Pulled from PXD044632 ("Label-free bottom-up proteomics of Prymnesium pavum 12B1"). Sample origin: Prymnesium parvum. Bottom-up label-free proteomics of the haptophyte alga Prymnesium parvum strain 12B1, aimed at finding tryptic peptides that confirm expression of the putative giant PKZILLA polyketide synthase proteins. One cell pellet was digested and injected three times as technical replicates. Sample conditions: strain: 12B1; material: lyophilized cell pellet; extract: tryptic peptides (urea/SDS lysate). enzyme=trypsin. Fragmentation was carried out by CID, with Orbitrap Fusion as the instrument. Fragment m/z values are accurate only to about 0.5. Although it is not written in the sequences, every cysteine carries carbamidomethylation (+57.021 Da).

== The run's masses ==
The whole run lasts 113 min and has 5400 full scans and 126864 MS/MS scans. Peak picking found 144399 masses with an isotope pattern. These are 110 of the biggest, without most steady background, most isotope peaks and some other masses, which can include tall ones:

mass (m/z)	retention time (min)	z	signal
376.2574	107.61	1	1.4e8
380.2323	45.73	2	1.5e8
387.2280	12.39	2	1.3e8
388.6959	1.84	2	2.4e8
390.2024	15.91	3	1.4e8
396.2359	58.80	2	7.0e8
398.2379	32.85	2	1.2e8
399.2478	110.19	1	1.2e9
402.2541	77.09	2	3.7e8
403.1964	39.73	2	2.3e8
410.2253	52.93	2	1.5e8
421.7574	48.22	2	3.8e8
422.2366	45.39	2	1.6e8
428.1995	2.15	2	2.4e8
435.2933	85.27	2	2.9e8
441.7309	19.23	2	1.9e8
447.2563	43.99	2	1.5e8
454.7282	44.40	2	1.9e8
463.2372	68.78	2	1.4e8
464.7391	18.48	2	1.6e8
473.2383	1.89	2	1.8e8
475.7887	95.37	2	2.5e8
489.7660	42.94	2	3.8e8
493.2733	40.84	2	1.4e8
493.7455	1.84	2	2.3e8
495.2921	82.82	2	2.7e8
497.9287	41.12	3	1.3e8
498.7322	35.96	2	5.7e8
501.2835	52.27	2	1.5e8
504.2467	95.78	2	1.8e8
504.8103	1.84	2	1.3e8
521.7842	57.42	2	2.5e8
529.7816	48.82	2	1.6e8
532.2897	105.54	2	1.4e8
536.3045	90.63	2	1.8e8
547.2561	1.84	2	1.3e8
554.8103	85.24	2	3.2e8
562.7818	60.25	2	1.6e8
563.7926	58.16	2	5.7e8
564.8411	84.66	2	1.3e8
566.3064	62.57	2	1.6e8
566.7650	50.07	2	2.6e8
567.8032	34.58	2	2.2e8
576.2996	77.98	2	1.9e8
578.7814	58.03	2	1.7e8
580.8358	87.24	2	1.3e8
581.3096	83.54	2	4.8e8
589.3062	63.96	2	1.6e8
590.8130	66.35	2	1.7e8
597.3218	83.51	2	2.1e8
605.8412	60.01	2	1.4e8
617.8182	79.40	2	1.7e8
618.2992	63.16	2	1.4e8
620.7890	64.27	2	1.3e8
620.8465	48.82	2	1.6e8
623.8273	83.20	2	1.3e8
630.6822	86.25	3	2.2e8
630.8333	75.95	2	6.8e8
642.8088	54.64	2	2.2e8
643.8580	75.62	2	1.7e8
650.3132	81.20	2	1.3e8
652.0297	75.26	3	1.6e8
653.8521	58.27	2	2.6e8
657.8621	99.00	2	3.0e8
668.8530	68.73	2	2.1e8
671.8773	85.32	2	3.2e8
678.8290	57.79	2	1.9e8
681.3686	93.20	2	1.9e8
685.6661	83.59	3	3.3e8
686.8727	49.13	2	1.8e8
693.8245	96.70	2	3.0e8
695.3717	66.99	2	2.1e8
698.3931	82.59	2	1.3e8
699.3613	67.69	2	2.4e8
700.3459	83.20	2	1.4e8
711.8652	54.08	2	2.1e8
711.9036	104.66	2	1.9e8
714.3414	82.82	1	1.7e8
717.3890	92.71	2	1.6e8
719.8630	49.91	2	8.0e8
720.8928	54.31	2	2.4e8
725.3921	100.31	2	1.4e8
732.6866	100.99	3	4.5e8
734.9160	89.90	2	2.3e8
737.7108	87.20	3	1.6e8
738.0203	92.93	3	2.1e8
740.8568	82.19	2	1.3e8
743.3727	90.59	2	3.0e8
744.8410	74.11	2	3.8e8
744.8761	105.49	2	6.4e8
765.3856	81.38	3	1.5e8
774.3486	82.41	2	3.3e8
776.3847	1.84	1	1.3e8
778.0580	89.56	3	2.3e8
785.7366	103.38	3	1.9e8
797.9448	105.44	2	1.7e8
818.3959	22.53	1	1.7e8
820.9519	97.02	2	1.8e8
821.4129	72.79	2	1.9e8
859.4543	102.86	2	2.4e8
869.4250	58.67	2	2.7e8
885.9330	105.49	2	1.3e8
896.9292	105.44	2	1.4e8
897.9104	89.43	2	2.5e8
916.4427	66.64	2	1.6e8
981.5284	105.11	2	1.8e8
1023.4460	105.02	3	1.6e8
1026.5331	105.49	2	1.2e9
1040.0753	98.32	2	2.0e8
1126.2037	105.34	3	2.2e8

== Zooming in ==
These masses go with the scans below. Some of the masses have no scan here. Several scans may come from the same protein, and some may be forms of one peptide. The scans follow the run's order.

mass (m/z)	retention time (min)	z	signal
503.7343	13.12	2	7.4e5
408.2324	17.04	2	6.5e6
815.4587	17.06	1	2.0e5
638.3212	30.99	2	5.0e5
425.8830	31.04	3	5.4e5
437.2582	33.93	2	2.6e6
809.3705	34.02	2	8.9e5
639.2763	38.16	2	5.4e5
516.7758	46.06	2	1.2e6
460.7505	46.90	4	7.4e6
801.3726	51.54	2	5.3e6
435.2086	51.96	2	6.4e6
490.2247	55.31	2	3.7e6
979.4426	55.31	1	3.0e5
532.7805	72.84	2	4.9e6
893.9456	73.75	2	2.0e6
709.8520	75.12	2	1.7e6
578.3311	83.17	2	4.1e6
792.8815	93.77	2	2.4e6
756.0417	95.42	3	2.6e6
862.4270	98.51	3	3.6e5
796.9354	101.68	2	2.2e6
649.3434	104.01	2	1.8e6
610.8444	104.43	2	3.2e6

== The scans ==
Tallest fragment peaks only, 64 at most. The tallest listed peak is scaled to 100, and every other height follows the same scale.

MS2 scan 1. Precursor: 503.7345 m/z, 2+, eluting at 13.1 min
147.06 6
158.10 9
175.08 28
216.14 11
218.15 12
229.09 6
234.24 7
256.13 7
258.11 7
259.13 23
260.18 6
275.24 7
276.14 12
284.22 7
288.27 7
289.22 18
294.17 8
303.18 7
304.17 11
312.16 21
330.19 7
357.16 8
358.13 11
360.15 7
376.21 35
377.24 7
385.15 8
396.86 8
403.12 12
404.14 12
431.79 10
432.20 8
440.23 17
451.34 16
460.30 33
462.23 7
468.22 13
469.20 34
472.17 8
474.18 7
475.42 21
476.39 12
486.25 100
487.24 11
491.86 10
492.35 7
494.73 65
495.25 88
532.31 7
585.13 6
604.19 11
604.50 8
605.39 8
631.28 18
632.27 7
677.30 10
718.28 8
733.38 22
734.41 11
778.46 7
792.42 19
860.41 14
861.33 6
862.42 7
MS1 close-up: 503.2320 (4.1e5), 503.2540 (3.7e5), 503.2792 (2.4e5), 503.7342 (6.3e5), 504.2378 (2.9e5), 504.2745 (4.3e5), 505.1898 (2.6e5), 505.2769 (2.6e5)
Likeliest peptide: GSEEEVSAAK
Confidence: almost certain
Could also be: nothing close
Protein: ABC1 atypical kinase-like domain-containing protein (AB1Y20_015845, A0AB34JZP6)
Annotated peaks: y1 = 147.06, y2 = 218.15, y3 = 289.22, y4 = 376.21, y6 = 604.19, y7 = 733.38, y8 = 862.42, y8²⁺ = 431.79, b4 = 403.12, b5 = 532.31, b6 = 631.28, b7 = 718.28, b9 = 860.41, b3-H2O = 256.13, b4-H2O = 385.15, y9²⁺ or y5 = 475.42, precursor-H2O²⁺ = 494.73, y4 M+1 = 377.24, b6 M+1 = 632.27, y7 M+1 = 734.41, b9 M+1 = 861.33

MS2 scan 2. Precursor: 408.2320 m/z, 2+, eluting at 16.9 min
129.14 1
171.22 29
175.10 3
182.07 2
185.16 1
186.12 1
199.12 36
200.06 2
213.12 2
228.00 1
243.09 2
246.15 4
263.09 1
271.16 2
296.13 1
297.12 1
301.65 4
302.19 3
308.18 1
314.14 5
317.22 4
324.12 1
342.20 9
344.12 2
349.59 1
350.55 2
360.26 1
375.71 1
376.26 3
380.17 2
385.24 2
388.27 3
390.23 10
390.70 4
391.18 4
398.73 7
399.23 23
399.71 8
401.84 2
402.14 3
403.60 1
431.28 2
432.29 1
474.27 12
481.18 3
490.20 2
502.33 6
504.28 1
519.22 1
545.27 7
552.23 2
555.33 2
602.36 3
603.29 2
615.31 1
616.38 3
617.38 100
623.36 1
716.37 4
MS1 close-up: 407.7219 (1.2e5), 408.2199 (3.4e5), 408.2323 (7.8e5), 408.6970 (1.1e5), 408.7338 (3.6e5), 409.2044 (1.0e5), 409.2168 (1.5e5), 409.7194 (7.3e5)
Likeliest peptide: VVDAANVK
Confidence: almost certain
Could also be: nothing close
Protein: Glucose-6-phosphate isomerase (AB1Y20_002933, A0AB34JAH5)
Annotated peaks: y2 = 246.15, y5 = 502.33, y6 = 617.38, y7 = 716.37, b2 = 199.12, b3 = 314.14, b4 = 385.24, y3-H2O = 342.20, a2 = 171.22, precursor-H2O²⁺ = 399.23

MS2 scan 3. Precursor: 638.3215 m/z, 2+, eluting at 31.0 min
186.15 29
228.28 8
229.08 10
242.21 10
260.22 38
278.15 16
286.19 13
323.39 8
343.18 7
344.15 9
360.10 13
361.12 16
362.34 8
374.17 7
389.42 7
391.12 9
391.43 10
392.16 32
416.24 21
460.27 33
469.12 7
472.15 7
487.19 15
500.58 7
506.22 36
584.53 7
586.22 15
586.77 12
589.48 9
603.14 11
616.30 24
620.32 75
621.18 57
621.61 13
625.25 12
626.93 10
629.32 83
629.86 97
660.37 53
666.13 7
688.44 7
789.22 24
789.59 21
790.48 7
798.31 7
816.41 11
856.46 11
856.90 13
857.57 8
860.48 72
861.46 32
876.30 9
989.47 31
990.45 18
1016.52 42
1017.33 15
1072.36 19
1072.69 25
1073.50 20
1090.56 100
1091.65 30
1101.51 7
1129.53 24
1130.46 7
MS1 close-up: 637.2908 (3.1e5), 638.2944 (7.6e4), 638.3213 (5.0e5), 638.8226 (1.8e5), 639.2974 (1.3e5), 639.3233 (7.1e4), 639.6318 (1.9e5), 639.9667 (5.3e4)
Likeliest peptide: GKTEAEAEAELK
Confidence: almost certain
Could also be: nothing close
Protein: Glucose-6-phosphate isomerase (AB1Y20_002933, A0AB34JAH5)
Annotated peaks: y2 = 260.22, y3 = 389.42, y4 = 460.27, y5 = 589.48, y6 = 660.37, y8 = 860.48, y9 = 989.47, y10 = 1090.56, b2 = 186.15, b4 = 416.24, b5 = 487.19, b6 = 616.30, b7²⁺ = 344.15, b8 = 816.41, b10 = 1016.52, b11 = 1129.53, y2-H2O = 242.21, b5-H2O = 469.12, b8-H2O = 798.31, a11 = 1101.51, precursor-H2O²⁺ = 629.32, y8 M+1 = 861.46, y9 M+1 = 990.45, b10 M+1 = 1017.33, y10 M+1 = 1091.65, b11 M+1 = 1130.46

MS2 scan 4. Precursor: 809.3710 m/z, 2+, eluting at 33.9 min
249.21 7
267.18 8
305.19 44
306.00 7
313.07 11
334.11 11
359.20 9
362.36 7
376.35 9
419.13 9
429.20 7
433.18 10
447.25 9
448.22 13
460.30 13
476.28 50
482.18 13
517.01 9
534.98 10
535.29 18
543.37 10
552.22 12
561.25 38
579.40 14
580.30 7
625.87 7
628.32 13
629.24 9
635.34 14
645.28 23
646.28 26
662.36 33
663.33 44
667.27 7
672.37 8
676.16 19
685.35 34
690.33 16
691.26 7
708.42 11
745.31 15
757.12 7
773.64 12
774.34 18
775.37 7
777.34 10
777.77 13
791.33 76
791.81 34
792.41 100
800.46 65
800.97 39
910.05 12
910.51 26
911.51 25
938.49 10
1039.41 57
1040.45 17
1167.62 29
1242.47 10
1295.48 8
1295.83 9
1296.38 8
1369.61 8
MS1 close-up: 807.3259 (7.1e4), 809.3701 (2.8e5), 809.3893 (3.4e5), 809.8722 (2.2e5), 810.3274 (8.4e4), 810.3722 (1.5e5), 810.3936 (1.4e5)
Likeliest peptide: TFTTQETM[Oxidation]TNAASAK
Confidence: almost certain
Could also be: nothing close
Protein: Glucose-6-phosphate isomerase (AB1Y20_002933, A0AB34JAH5)
Annotated peaks: y3 = 305.19, y4 = 376.35, y5 = 447.25, y6 = 561.25, y7 = 662.36, y9 = 910.51, y10 = 1039.41, y11 = 1167.62, y13 = 1369.61, y13²⁺ = 685.35, b2 = 249.21, b5 = 579.40, b6 = 708.42, b11 = 1242.47, y4-NH3 = 359.20, y5-H2O = 429.20, y6-H2O = 543.37, y7-NH3 = 645.28, y12-H2O²⁺ = 625.87, b4-H2O = 433.18, b6-H2O = 690.33, b7-H2O = 791.33, b8-H2O = 938.49, b12-H2O = 1295.48, b7-NH3 or y8-NH3 = 792.41, precursor-H2O²⁺ = 800.46, b5 M+1 = 580.30

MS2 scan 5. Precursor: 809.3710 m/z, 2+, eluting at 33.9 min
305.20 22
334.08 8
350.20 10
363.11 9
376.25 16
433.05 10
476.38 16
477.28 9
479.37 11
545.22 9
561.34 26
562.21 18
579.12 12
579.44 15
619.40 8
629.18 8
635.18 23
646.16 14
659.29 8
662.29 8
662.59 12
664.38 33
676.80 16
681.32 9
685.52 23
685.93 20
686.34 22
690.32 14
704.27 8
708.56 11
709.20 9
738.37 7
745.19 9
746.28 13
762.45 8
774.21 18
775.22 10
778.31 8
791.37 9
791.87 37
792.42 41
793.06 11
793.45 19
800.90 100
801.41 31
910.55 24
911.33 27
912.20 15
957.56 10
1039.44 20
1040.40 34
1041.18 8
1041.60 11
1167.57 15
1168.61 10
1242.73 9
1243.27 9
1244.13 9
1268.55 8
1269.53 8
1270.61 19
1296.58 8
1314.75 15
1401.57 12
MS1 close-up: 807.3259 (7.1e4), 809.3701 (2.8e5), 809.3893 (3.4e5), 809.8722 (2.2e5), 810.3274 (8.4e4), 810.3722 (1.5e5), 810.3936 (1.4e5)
The same precursor as scan 4 and at about the same time. Shared peaks include scan 4's b5, y3, y4, y7, y9, y11 and y13²⁺.
Likeliest peptide: TFTTQETM[Oxidation]TNAASAK
Confidence: almost certain
Could also be: nothing close
Protein: Glucose-6-phosphate isomerase (AB1Y20_002933, A0AB34JAH5)
Annotated peaks: y3 = 305.20, y4 = 376.25, y7 = 662.29, y9 = 910.55, y11 = 1167.57, y12 = 1268.55, y13²⁺ = 685.52, b3 = 350.20, b5 = 579.44, b6-H2O = 690.32, b9-NH3 = 1040.40, b12-NH3 = 1296.58, y6 or b5-H2O = 561.34, b7-H2O or y8-H2O = 791.37, b7-NH3 or y8-NH3 = 792.42, y10 or b9-H2O = 1039.44, y11 M+1 = 1168.61

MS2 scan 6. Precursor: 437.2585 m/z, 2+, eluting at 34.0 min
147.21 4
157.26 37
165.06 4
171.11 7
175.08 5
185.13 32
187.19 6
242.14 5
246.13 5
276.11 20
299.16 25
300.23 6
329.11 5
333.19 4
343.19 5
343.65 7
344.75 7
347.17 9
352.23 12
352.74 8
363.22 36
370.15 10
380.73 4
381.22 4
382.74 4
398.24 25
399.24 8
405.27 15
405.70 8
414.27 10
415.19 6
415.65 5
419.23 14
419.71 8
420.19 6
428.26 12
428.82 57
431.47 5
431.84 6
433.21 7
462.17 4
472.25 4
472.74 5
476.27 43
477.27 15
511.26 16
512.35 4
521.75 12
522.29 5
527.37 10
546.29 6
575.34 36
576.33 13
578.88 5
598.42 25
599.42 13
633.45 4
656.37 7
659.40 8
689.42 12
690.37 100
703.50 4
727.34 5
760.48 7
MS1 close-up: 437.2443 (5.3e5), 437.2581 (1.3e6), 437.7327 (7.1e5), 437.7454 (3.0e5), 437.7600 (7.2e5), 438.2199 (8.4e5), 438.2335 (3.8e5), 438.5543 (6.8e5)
Likeliest peptide: LGQVISTR
Confidence: almost certain
Could also be: nothing close
Protein: ABC1 atypical kinase-like domain-containing protein (AB1Y20_015845, A0AB34JZP6)
Annotated peaks: y1 = 175.08, y2 = 276.11, y3 = 363.22, y4 = 476.27, y5 = 575.34, y6 = 703.50, y6²⁺ = 352.23, y7 = 760.48, y7²⁺ = 380.73, b2 = 171.11, b3 = 299.16, b4 = 398.24, b5 = 511.26, b6 = 598.42, b4-NH3 = 381.22, precursor-H2O²⁺ = 428.26, b4 M+1 = 399.24, y4 M+1 = 477.27, b5 M+1 = 512.35, y5 M+1 = 576.33, b6 M+1 = 599.42

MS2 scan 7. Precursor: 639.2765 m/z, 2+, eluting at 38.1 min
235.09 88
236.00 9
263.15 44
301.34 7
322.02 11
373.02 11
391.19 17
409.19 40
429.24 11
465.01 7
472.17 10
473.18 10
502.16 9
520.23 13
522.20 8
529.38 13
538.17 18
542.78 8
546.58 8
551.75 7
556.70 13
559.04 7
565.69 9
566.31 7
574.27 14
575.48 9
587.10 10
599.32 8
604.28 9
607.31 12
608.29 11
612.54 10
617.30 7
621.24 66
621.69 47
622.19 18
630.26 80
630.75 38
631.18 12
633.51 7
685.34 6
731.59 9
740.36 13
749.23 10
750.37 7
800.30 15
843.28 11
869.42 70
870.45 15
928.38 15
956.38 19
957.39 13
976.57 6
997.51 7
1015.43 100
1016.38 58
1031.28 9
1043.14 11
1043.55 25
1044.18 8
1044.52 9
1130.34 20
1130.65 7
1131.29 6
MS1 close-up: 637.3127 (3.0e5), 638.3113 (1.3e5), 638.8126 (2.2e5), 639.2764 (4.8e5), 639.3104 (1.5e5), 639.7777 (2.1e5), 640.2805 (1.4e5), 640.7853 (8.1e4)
Likeliest peptide: YVSKDFESSSE
Confidence: almost certain
Could also be: nothing close
Protein: ABC1 atypical kinase-like domain-containing protein (AB1Y20_015845, A0AB34JZP6)
Annotated peaks: y2 = 235.09, y3 = 322.02, y4 = 409.19, y5 = 538.17, y6 = 685.34, y7 = 800.30, y8 = 928.38, y9 = 1015.43, b2 = 263.15, b6 = 740.36, b7 = 869.42, b8 = 956.38, b9 = 1043.55, b9²⁺ = 522.20, b10 = 1130.65, y4-H2O = 391.19, y5-H2O = 520.23, y9-H2O = 997.51, precursor-H2O²⁺ = 630.26, b7 M+1 = 870.45, b8 M+1 = 957.39, y9 M+1 = 1016.38

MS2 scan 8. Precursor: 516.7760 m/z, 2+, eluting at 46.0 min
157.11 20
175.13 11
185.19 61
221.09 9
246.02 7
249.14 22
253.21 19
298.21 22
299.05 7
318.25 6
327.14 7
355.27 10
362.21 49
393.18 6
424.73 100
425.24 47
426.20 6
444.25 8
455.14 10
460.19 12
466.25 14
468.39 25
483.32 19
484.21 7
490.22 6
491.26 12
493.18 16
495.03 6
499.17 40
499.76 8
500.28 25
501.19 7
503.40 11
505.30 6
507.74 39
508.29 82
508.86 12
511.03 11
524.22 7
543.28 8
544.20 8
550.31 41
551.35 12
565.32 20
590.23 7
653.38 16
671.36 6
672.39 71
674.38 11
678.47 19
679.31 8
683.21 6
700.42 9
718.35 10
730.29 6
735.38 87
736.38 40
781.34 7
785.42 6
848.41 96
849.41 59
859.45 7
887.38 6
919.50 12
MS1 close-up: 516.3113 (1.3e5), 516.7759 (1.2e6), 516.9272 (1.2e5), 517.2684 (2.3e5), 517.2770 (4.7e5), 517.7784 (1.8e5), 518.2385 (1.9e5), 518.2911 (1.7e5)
Likeliest peptide: LALGQGMTNK
Confidence: almost certain
Could also be: nothing close
Protein: ABC1 atypical kinase-like domain-containing protein (AB1Y20_015845, A0AB34JZP6)
Annotated peaks: y3 = 362.21, y4 = 493.18, y5 = 550.31, y6 = 678.47, y7 = 735.38, y8 = 848.41, y8²⁺ = 424.73, y9 = 919.50, y9²⁺ = 460.19, b2 = 185.19, b3 = 298.21, b4 = 355.27, b5 = 483.32, b7 = 671.36, y7-NH3 = 718.35, b5-NH3 = 466.25, b7-H2O = 653.38, a2 = 157.11, precursor-H2O²⁺ = 507.74, b5 M+1 = 484.21, y5 M+1 = 551.35, y6 M+1 = 679.31, y7 M+1 = 736.38, y8 M+1 = 849.41

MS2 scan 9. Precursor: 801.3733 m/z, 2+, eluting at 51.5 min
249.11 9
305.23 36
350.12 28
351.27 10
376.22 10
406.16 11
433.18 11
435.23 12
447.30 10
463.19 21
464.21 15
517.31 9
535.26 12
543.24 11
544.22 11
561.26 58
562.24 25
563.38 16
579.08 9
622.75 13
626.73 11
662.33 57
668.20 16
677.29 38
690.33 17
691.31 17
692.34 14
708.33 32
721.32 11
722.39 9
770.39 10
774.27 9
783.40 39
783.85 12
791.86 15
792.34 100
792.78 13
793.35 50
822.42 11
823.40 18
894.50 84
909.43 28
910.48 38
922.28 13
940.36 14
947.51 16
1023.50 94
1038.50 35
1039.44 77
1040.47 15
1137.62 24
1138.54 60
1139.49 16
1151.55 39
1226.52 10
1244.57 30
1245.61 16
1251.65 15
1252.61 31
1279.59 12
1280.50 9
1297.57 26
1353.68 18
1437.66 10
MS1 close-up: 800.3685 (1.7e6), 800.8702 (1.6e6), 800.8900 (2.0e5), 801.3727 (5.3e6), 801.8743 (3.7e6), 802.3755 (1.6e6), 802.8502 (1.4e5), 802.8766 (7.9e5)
Compared with scan 4, this peptide measures about 16.00 Da lighter. Shared peaks include scan 4's b2, b6, y3, y4, y5 and y7. Moved by the same mass: scan 4's b11 to 1226.52, y9 to 894.50, y10 to 1023.50, y11 to 1151.55, y13 to 1353.68.
Likeliest peptide: TFTTQETMTNAASAK
Confidence: almost certain
Could also be: nothing close
Protein: Glucose-6-phosphate isomerase (AB1Y20_002933, A0AB34JAH5)
Annotated peaks: y3 = 305.23, y4 = 376.22, y5 = 447.30, y7 = 662.33, y8 = 793.35, y9 = 894.50, y10 = 1023.50, y11 = 1151.55, y12 = 1252.61, y12²⁺ = 626.73, y13 = 1353.68, y13²⁺ = 677.29, b2 = 249.11, b3 = 350.12, b6 = 708.33, b8 = 940.36, b11 = 1226.52, b12 = 1297.57, b4-H2O = 433.18, b6-H2O = 690.33, b12-H2O = 1279.59, b14-H2O = 1437.66, y6 or b5-H2O = 561.26, precursor-H2O²⁺ = 792.34, b3 M+1 = 351.27, b12-H2O M+1 = 1280.50

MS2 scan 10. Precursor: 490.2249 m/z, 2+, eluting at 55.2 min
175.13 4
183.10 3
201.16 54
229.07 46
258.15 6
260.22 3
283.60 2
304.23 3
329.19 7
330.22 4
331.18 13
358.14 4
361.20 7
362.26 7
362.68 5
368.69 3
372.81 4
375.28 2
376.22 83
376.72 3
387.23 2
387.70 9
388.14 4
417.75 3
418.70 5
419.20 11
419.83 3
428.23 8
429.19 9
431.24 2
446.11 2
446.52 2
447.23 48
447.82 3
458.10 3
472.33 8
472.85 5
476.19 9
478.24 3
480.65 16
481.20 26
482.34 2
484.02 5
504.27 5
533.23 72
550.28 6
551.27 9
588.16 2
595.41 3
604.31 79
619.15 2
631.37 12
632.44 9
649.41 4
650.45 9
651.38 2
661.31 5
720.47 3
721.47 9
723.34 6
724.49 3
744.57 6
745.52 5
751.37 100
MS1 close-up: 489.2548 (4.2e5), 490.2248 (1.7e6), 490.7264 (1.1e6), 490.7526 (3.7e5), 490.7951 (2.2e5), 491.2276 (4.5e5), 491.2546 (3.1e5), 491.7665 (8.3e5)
Likeliest peptide: DLFAGDGER
Confidence: almost certain
Could also be: nothing close
Protein: Glucose-6-phosphate isomerase (AB1Y20_002933, A0AB34JAH5)
Annotated peaks: y1 = 175.13, y2 = 304.23, y3 = 361.20, y4 = 476.19, y5 = 533.23, y6 = 604.31, y7 = 751.37, b2 = 229.07, b3 = 376.22, b4 = 447.23, b5 = 504.27, b3-H2O = 358.14, b4-H2O = 429.19, a2 = 201.16, a4 = 419.20, precursor-H2O²⁺ = 481.20

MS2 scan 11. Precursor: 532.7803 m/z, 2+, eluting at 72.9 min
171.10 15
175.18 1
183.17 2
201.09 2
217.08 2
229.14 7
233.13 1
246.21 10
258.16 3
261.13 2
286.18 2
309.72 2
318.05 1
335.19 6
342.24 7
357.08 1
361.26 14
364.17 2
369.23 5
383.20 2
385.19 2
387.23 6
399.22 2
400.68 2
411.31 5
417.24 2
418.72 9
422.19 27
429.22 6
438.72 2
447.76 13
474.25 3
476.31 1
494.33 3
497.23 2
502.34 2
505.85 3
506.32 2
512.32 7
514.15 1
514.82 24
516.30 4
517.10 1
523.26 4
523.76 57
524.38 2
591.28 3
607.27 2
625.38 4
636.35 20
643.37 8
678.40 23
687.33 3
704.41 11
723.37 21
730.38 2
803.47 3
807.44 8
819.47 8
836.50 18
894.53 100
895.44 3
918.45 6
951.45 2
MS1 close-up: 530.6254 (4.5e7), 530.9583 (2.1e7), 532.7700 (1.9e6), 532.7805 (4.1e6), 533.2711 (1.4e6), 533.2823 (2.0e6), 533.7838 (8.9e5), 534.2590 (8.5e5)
Likeliest peptide: AVSEFGIDVK
Confidence: almost certain
Could also be: nothing close
Protein: Glucose-6-phosphate isomerase (AB1Y20_002933, A0AB34JAH5)
Annotated peaks: y2 = 246.21, y3 = 361.26, y4 = 474.25, y6 = 678.40, y7 = 807.44, y8 = 894.53, y8²⁺ = 447.76, b2 = 171.10, b3 = 258.16, b4 = 387.23, b6 = 591.28, b7 = 704.41, b8 = 819.47, b9 = 918.45, y2-NH3 = 229.14, b4-H2O = 369.23, b5-H2O = 516.30, a5 = 506.32, precursor-H2O²⁺ = 523.76, b5-H2O M+1 = 517.10, y8 M+1 = 895.44

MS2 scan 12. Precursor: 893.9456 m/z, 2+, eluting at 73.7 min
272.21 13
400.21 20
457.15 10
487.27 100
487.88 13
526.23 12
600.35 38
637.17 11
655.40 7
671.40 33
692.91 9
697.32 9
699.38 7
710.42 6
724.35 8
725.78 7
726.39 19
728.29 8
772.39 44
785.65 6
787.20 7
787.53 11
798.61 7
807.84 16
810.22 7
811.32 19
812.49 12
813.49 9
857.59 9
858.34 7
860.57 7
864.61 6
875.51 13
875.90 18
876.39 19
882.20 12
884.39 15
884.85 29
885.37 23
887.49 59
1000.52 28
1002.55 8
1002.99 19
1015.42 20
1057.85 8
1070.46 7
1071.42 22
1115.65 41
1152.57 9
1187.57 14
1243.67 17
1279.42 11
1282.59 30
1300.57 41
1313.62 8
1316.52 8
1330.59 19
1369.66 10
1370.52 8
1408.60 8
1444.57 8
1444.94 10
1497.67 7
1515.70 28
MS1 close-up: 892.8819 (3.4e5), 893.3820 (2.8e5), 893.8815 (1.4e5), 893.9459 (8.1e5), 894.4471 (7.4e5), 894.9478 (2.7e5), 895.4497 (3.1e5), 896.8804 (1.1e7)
Likeliest peptide: ATGLNSQDIDTAISQPR
Confidence: almost certain
Could also be: nothing close
Protein: ABC1 atypical kinase-like domain-containing protein (AB1Y20_015845, A0AB34JZP6)
Annotated peaks: y2 = 272.21, y3 = 400.21, y4 = 487.27, y5 = 600.35, y6 = 671.40, y7 = 772.39, y8 = 887.49, y9 = 1000.52, y10 = 1115.65, y11 = 1243.67, y12 = 1330.59, y13 = 1444.57, y15²⁺ = 807.84, y16²⁺ = 858.34, b5 = 457.15, b10 = 1015.42, b12 = 1187.57, b13 = 1300.57, b15 = 1515.70, y12-NH3 = 1313.62, b6-H2O = 526.23, b7-NH3 = 655.40, b13-H2O = 1282.59, b14-H2O = 1369.66, b15-H2O = 1497.67, precursor-H2O²⁺ = 884.85, b14-H2O M+1 = 1370.52

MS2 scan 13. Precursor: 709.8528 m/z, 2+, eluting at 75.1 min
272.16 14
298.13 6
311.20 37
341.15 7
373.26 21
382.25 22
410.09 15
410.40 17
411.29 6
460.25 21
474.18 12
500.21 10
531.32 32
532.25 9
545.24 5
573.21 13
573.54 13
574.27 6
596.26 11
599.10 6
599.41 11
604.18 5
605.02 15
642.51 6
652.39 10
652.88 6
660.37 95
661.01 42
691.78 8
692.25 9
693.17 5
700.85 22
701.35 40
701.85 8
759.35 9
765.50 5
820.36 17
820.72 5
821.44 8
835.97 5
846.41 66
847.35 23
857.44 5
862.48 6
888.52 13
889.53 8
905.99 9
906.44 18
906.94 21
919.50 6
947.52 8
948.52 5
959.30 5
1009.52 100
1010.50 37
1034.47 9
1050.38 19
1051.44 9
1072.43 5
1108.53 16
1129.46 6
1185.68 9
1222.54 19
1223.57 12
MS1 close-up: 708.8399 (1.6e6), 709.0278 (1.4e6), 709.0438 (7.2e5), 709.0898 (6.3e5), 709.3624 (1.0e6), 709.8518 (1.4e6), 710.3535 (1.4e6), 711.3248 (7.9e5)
Likeliest peptide: VPNVYWEASTPR
Confidence: almost certain
Could also be: nothing close
Protein: ABC1 atypical kinase-like domain-containing protein (AB1Y20_015845, A0AB34JZP6)
Annotated peaks: y2 = 272.16, y3 = 373.26, y4 = 460.25, y5 = 531.32, y6 = 660.37, y7 = 846.41, y8 = 1009.52, y9 = 1108.53, y10 = 1222.54, b3 = 311.20, b4 = 410.40, b5 = 573.21, b6 = 759.35, b7 = 888.52, b10-H2O = 1129.46, a4 = 382.25, a5 = 545.24, precursor-H2O²⁺ = 701.35, b4 M+1 = 411.29, y5 M+1 = 532.25, y7 M+1 = 847.35, b7 M+1 = 889.53, y8 M+1 = 1010.50, y10 M+1 = 1223.57

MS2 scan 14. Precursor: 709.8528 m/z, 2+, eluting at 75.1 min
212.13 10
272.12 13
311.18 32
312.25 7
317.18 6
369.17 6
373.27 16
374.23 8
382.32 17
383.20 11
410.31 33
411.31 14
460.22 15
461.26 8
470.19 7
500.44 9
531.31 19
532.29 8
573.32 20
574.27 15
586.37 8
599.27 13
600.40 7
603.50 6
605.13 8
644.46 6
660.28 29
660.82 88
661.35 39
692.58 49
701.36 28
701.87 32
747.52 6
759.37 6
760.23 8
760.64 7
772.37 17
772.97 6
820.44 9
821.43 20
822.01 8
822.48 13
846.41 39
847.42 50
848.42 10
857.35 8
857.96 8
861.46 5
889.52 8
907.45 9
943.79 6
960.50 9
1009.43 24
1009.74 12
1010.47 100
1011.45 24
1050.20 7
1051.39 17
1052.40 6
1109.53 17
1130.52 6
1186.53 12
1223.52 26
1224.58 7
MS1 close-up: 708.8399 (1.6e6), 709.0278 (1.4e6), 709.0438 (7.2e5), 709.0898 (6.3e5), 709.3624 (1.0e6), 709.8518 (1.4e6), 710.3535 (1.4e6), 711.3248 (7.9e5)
The same precursor as scan 13 and at about the same time. Shared peaks include scan 13's b6, y2, y3, y4, y5, y6, y7 and y8.
Likeliest peptide: VPNVYWEASTPR
Confidence: almost certain
Could also be: nothing close
Protein: ABC1 atypical kinase-like domain-containing protein (AB1Y20_015845, A0AB34JZP6)
Annotated peaks: y2 = 272.12, y3 = 373.27, y4 = 460.22, y5 = 531.31, y6 = 660.28, y7 = 846.41, y8 = 1009.43, y11²⁺ = 660.82, b3 = 311.18, b4 = 410.31, b5 = 573.32, b6 = 759.37, b10-NH3 = 1130.52, a4 = 382.32, y5 M+1 = 532.29

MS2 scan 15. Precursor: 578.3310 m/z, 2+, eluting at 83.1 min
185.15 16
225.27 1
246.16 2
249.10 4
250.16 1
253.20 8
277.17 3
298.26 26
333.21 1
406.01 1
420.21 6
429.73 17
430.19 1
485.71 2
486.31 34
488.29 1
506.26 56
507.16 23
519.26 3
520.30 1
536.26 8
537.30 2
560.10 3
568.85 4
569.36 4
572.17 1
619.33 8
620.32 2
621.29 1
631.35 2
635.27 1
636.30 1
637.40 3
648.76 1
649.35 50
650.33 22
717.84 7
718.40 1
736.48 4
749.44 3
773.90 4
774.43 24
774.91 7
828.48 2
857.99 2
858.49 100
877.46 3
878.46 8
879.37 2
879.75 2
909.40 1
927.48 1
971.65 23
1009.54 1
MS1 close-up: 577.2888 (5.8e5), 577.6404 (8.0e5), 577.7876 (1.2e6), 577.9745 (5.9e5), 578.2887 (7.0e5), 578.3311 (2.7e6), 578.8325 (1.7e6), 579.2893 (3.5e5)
Likeliest peptide: AILPELVSADK
Confidence: almost certain
Could also be: nothing close
Protein: Glucose-6-phosphate isomerase (AB1Y20_002933, A0AB34JAH5)
Annotated peaks: y3 = 333.21, y4 = 420.21, y5 = 519.26, y8 = 858.49, y8²⁺ = 429.73, y9 = 971.65, y9²⁺ = 486.31, b2 = 185.15, b3 = 298.26, b6 = 637.40, b7 = 736.48, b10 = 1009.54, b5-H2O = 506.26, b6-H2O = 619.33, precursor-H2O²⁺ = 569.36, b5-H2O M+1 = 507.16, y5 M+1 = 520.30, b6-H2O M+1 = 620.32

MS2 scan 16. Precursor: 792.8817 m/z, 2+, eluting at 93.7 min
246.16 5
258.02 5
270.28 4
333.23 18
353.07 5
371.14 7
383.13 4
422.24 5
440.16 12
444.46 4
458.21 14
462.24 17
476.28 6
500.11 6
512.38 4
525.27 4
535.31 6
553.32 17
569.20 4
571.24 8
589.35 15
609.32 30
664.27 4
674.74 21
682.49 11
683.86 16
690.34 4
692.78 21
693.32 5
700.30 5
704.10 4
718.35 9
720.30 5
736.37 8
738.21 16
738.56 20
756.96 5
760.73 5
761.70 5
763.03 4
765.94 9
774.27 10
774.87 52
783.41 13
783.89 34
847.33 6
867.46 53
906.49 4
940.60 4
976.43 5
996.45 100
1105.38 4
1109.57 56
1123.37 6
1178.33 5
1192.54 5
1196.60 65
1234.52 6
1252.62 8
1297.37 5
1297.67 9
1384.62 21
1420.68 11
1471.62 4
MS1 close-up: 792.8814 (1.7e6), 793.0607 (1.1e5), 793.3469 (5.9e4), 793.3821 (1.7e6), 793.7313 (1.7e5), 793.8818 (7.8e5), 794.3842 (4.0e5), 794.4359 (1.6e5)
Likeliest peptide: LSSTSLEEEFESVK
Confidence: almost certain
Could also be: nothing close
Protein: ABC1 atypical kinase-like domain-containing protein (AB1Y20_015845, A0AB34JZP6)
Annotated peaks: y2 = 246.16, y3 = 333.23, y4 = 462.24, y5 = 609.32, y6 = 738.56, y7 = 867.46, y8 = 996.45, y9 = 1109.57, y10 = 1196.60, y11 = 1297.67, y12 = 1384.62, y12²⁺ = 692.78, y13 = 1471.62, y13²⁺ = 736.37, b5 = 476.28, b6 = 589.35, b7 = 718.35, b8 = 847.33, b9 = 976.43, b10 = 1123.37, b11 = 1252.62, y6-H2O = 720.30, y12-H2O²⁺ = 683.86, b3-H2O = 270.28, b4-H2O = 371.14, b5-H2O = 458.21, b6-H2O = 571.24, b7-H2O = 700.30, b11-H2O = 1234.52, b13-H2O = 1420.68, a7 = 690.34, precursor-H2O²⁺ = 783.89

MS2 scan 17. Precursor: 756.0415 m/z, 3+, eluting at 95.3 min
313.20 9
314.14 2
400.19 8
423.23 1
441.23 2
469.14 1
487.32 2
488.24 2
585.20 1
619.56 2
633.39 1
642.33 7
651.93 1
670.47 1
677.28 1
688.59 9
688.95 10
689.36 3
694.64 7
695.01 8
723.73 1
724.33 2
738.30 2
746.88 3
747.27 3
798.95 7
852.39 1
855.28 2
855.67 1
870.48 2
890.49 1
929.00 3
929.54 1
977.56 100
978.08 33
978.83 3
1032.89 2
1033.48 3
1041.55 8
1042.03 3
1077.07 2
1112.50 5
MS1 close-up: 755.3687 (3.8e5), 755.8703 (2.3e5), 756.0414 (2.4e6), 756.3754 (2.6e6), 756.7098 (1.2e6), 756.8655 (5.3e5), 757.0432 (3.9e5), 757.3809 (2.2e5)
Likeliest peptide: LAQPFINELTEADKGTDFEK
Confidence: highly likely
Could also be: nothing close
Protein: ABC1 atypical kinase-like domain-containing protein (AB1Y20_015845, A0AB34JZP6)
Annotated peaks: y14²⁺ = 798.95, y16²⁺ = 929.00, y17²⁺ = 977.56, y18²⁺ = 1041.55, y18³⁺ = 695.01, b3 = 313.20, y18-H2O³⁺ = 688.95, a6 = 642.33

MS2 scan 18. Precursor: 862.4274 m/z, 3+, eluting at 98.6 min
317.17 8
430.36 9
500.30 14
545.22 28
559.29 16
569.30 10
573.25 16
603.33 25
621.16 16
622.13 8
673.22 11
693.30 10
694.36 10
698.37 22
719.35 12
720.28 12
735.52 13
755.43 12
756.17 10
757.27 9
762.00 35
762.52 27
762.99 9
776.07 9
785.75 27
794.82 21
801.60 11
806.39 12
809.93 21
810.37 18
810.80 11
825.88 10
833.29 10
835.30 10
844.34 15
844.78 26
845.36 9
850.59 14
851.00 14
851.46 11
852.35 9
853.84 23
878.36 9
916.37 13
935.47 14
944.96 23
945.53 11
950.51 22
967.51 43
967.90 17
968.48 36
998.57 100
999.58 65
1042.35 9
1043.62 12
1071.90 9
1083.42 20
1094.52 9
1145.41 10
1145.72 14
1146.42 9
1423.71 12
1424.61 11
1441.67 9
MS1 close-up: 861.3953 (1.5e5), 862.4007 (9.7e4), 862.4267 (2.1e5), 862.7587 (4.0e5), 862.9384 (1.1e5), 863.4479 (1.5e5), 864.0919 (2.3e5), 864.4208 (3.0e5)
Likeliest peptide: NQSNTPILVDGSDVM[Oxidation]PEVNEVLAK
Confidence: highly likely
Could also be: nothing close
Protein: Glucose-6-phosphate isomerase (AB1Y20_002933, A0AB34JAH5)
Annotated peaks: y4 = 430.36, y5 = 559.29, y9 = 998.57, y10 = 1145.72, y10²⁺ = 573.25, y15²⁺ = 809.93, y20²⁺ = 1071.90, b5 = 545.22, b9 = 967.51, b9-NH3 = 950.51, b7 or y7-NH3 = 755.43, y9 M+1 = 999.58

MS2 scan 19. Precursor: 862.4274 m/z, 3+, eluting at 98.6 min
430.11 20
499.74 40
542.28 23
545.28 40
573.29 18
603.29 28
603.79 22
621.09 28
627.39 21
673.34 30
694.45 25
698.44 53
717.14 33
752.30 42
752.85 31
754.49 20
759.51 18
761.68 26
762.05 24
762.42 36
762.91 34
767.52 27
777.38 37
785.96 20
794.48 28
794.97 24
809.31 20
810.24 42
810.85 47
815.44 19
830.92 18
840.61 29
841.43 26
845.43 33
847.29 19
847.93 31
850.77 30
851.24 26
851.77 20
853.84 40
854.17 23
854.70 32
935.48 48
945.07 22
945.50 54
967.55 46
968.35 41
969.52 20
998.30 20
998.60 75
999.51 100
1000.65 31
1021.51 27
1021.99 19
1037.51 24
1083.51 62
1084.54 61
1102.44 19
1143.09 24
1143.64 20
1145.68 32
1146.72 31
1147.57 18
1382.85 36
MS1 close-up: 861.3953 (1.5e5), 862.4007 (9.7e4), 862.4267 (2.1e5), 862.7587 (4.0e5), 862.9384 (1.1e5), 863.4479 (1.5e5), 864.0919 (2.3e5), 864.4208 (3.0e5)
The same precursor as scan 18 and at about the same time. Recurring here: that scan's b5, b9, y4, y9, y10, y10²⁺ and y15²⁺.
Likeliest peptide: NQSNTPILVDGSDVM[Oxidation]PEVNEVLAK
Confidence: highly likely
Could also be: nothing close
Protein: Glucose-6-phosphate isomerase (AB1Y20_002933, A0AB34JAH5)
Annotated peaks: y4 = 430.11, y6 = 673.34, y9 = 998.60, y10 = 1145.68, y10²⁺ = 573.29, y14²⁺ = 752.30, y15²⁺ = 810.24, y19²⁺ = 1021.51, b5 = 545.28, b9 = 967.55, b15²⁺ = 794.48, y7-H2O = 754.49

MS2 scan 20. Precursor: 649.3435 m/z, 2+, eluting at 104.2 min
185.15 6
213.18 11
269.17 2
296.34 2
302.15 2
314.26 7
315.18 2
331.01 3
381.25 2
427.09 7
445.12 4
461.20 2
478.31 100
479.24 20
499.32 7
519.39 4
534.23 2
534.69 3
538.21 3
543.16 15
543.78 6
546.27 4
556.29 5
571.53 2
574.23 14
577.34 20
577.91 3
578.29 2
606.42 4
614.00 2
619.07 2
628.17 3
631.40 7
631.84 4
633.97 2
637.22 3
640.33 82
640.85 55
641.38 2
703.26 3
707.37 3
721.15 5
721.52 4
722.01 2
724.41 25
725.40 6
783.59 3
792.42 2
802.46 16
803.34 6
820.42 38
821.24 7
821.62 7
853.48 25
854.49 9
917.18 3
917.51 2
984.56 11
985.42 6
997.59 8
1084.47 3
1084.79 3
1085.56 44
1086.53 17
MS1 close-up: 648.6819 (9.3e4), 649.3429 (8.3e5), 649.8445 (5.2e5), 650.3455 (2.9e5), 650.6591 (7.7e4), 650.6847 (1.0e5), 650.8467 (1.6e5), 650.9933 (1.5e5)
Likeliest peptide: VLTMEFVPSFK
Confidence: almost certain
Could also be: nothing close
Protein: ABC1 atypical kinase-like domain-containing protein (AB1Y20_015845, A0AB34JZP6)
Annotated peaks: y3 = 381.25, y4 = 478.31, y5 = 577.34, y6 = 724.41, y7 = 853.48, y8 = 984.56, y9 = 1085.56, y9²⁺ = 543.16, b2 = 213.18, b3 = 314.26, b5 = 574.23, b6 = 721.52, b7 = 820.42, b8 = 917.51, y4-NH3 = 461.20, y6-NH3 = 707.37, b3-H2O = 296.34, b5-H2O = 556.29, b7-H2O = 802.46, a2 = 185.15, a5 = 546.27, a7 = 792.42, precursor-H2O²⁺ = 640.33, y4 M+1 = 479.24, y6 M+1 = 725.40, b7-H2O M+1 = 803.34, b7 M+1 = 821.24, y7 M+1 = 854.49, y8 M+1 = 985.42, y9 M+1 = 1086.53

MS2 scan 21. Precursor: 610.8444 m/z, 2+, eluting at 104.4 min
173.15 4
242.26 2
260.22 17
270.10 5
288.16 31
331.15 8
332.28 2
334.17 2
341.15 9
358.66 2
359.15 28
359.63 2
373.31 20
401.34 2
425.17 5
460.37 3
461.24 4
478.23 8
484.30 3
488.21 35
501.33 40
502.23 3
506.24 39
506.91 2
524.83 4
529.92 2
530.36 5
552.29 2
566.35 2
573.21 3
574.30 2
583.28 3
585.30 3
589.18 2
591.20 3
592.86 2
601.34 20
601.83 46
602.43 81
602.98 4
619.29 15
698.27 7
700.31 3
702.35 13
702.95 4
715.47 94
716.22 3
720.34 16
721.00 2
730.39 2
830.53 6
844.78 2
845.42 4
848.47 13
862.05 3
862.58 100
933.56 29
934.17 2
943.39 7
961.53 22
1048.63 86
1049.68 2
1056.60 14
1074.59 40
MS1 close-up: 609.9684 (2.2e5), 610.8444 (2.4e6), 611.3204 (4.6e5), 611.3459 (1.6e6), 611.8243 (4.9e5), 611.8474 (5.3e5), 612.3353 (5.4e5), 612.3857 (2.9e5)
Likeliest peptide: TADAFLTQILK
Confidence: almost certain
Could also be: nothing close
Protein: ABC1 atypical kinase-like domain-containing protein (AB1Y20_015845, A0AB34JZP6)
Annotated peaks: y2 = 260.22, y3 = 373.31, y4 = 501.33, y5 = 602.43, y6 = 715.47, y7 = 862.58, y8 = 933.56, y9 = 1048.63, y9²⁺ = 524.83, b2 = 173.15, b3 = 288.16, b4 = 359.15, b5 = 506.24, b6 = 619.29, b7 = 720.34, b8 = 848.47, b9 = 961.53, b10 = 1074.59, y2-H2O = 242.26, y4-NH3 = 484.30, y5-NH3 = 585.30, b3-H2O = 270.10, b4-H2O = 341.15, b5-H2O = 488.21, b6-H2O = 601.34, b7-H2O = 702.35, b8-H2O = 830.53, b10-H2O = 1056.60, a4 = 331.15, a5 = 478.23, precursor-H2O²⁺ = 601.83, y4 M+1 = 502.23, y9 M+1 = 1049.68

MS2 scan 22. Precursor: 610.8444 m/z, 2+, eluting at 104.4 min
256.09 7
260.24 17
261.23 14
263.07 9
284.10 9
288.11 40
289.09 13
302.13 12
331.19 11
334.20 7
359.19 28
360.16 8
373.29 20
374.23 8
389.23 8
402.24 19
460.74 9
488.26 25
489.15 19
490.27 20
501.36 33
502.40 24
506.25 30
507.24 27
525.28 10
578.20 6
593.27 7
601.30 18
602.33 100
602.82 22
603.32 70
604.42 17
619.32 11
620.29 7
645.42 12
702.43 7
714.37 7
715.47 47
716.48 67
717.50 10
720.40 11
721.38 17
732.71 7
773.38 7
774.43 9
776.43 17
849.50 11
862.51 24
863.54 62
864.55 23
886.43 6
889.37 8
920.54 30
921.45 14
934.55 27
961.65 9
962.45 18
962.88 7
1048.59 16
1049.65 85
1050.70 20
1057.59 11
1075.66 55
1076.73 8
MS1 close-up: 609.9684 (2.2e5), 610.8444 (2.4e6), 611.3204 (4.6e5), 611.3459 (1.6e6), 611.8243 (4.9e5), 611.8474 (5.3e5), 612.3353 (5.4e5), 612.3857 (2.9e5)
Same precursor as scan 21 and at about the same time. Shared peaks include scan 21's b7, b9, y2, y3, y4, y6, y7 and y9.
Likeliest peptide: TADAFLTQILK
Confidence: almost certain
Could also be: nothing close
Protein: ABC1 atypical kinase-like domain-containing protein (AB1Y20_015845, A0AB34JZP6)
Annotated peaks: y2 = 260.24, y3 = 373.29, y4 = 501.36, y6 = 715.47, y7 = 862.51, y9 = 1048.59, b3 = 288.11, b4 = 359.19, b5 = 506.25, b6 = 619.32, b7 = 720.40, b9 = 961.65, b5-H2O = 488.26, b6-H2O = 601.30, b7-H2O = 702.43, b10-NH3 = 1057.59, a4 = 331.19, b4 M+1 = 360.16

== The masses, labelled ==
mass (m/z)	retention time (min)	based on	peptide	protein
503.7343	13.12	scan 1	GSEEEVSAAK	ABC1 atypical kinase-like domain-containing protein (A0AB34JZP6)
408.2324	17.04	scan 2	VVDAANVK	Glucose-6-phosphate isomerase (A0AB34JAH5)
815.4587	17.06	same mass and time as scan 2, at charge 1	VVDAANVK	Glucose-6-phosphate isomerase (A0AB34JAH5)
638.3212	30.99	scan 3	GKTEAEAEAELK	Glucose-6-phosphate isomerase (A0AB34JAH5)
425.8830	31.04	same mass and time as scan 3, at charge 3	GKTEAEAEAELK	Glucose-6-phosphate isomerase (A0AB34JAH5)
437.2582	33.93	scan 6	LGQVISTR	ABC1 atypical kinase-like domain-containing protein (A0AB34JZP6)
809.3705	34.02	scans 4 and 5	TFTTQETM[Oxidation]TNAASAK	Glucose-6-phosphate isomerase (A0AB34JAH5)
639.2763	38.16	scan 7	YVSKDFESSSE	ABC1 atypical kinase-like domain-containing protein (A0AB34JZP6)
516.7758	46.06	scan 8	LALGQGMTNK	ABC1 atypical kinase-like domain-containing protein (A0AB34JZP6)
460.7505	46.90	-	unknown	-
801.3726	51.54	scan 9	TFTTQETMTNAASAK	Glucose-6-phosphate isomerase (A0AB34JAH5)
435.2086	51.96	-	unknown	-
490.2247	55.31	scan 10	DLFAGDGER	Glucose-6-phosphate isomerase (A0AB34JAH5)
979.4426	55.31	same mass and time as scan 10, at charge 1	DLFAGDGER	Glucose-6-phosphate isomerase (A0AB34JAH5)
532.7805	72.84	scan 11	AVSEFGIDVK	Glucose-6-phosphate isomerase (A0AB34JAH5)
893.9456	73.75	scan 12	ATGLNSQDIDTAISQPR	ABC1 atypical kinase-like domain-containing protein (A0AB34JZP6)
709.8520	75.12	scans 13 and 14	VPNVYWEASTPR	ABC1 atypical kinase-like domain-containing protein (A0AB34JZP6)
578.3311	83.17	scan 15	AILPELVSADK	Glucose-6-phosphate isomerase (A0AB34JAH5)
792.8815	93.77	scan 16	LSSTSLEEEFESVK	ABC1 atypical kinase-like domain-containing protein (A0AB34JZP6)
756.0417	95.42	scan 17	LAQPFINELTEADKGTDFEK	ABC1 atypical kinase-like domain-containing protein (A0AB34JZP6)
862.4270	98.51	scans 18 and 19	NQSNTPILVDGSDVM[Oxidation]PEVNEVLAK	Glucose-6-phosphate isomerase (A0AB34JAH5)
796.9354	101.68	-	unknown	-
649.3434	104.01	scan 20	VLTMEFVPSFK	ABC1 atypical kinase-like domain-containing protein (A0AB34JZP6)
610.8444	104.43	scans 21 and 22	TADAFLTQILK	ABC1 atypical kinase-like domain-containing protein (A0AB34JZP6)

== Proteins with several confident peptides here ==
- Scans 1, 6, 7, 8, 12, 13, 14, 16, 17, 20, 21 and 22: 10 peptides of ABC1 atypical kinase-like domain-containing protein (AB1Y20_015845, A0AB34JZP6). These scans cover residues 45-58, 195-204, 225-232, 384-406, 427-437, 594-613, 621-637, 670-679 and 730-740 of its 740 residues.
- Scans 2, 3, 4, 5, 9, 10, 11, 15, 18 and 19: 7 peptides of Glucose-6-phosphate isomerase (AB1Y20_002933, A0AB34JAH5). These scans cover residues 44-52, 83-90, 117-140, 224-238, 264-273, 449-460 and 534-544 of its 578 residues.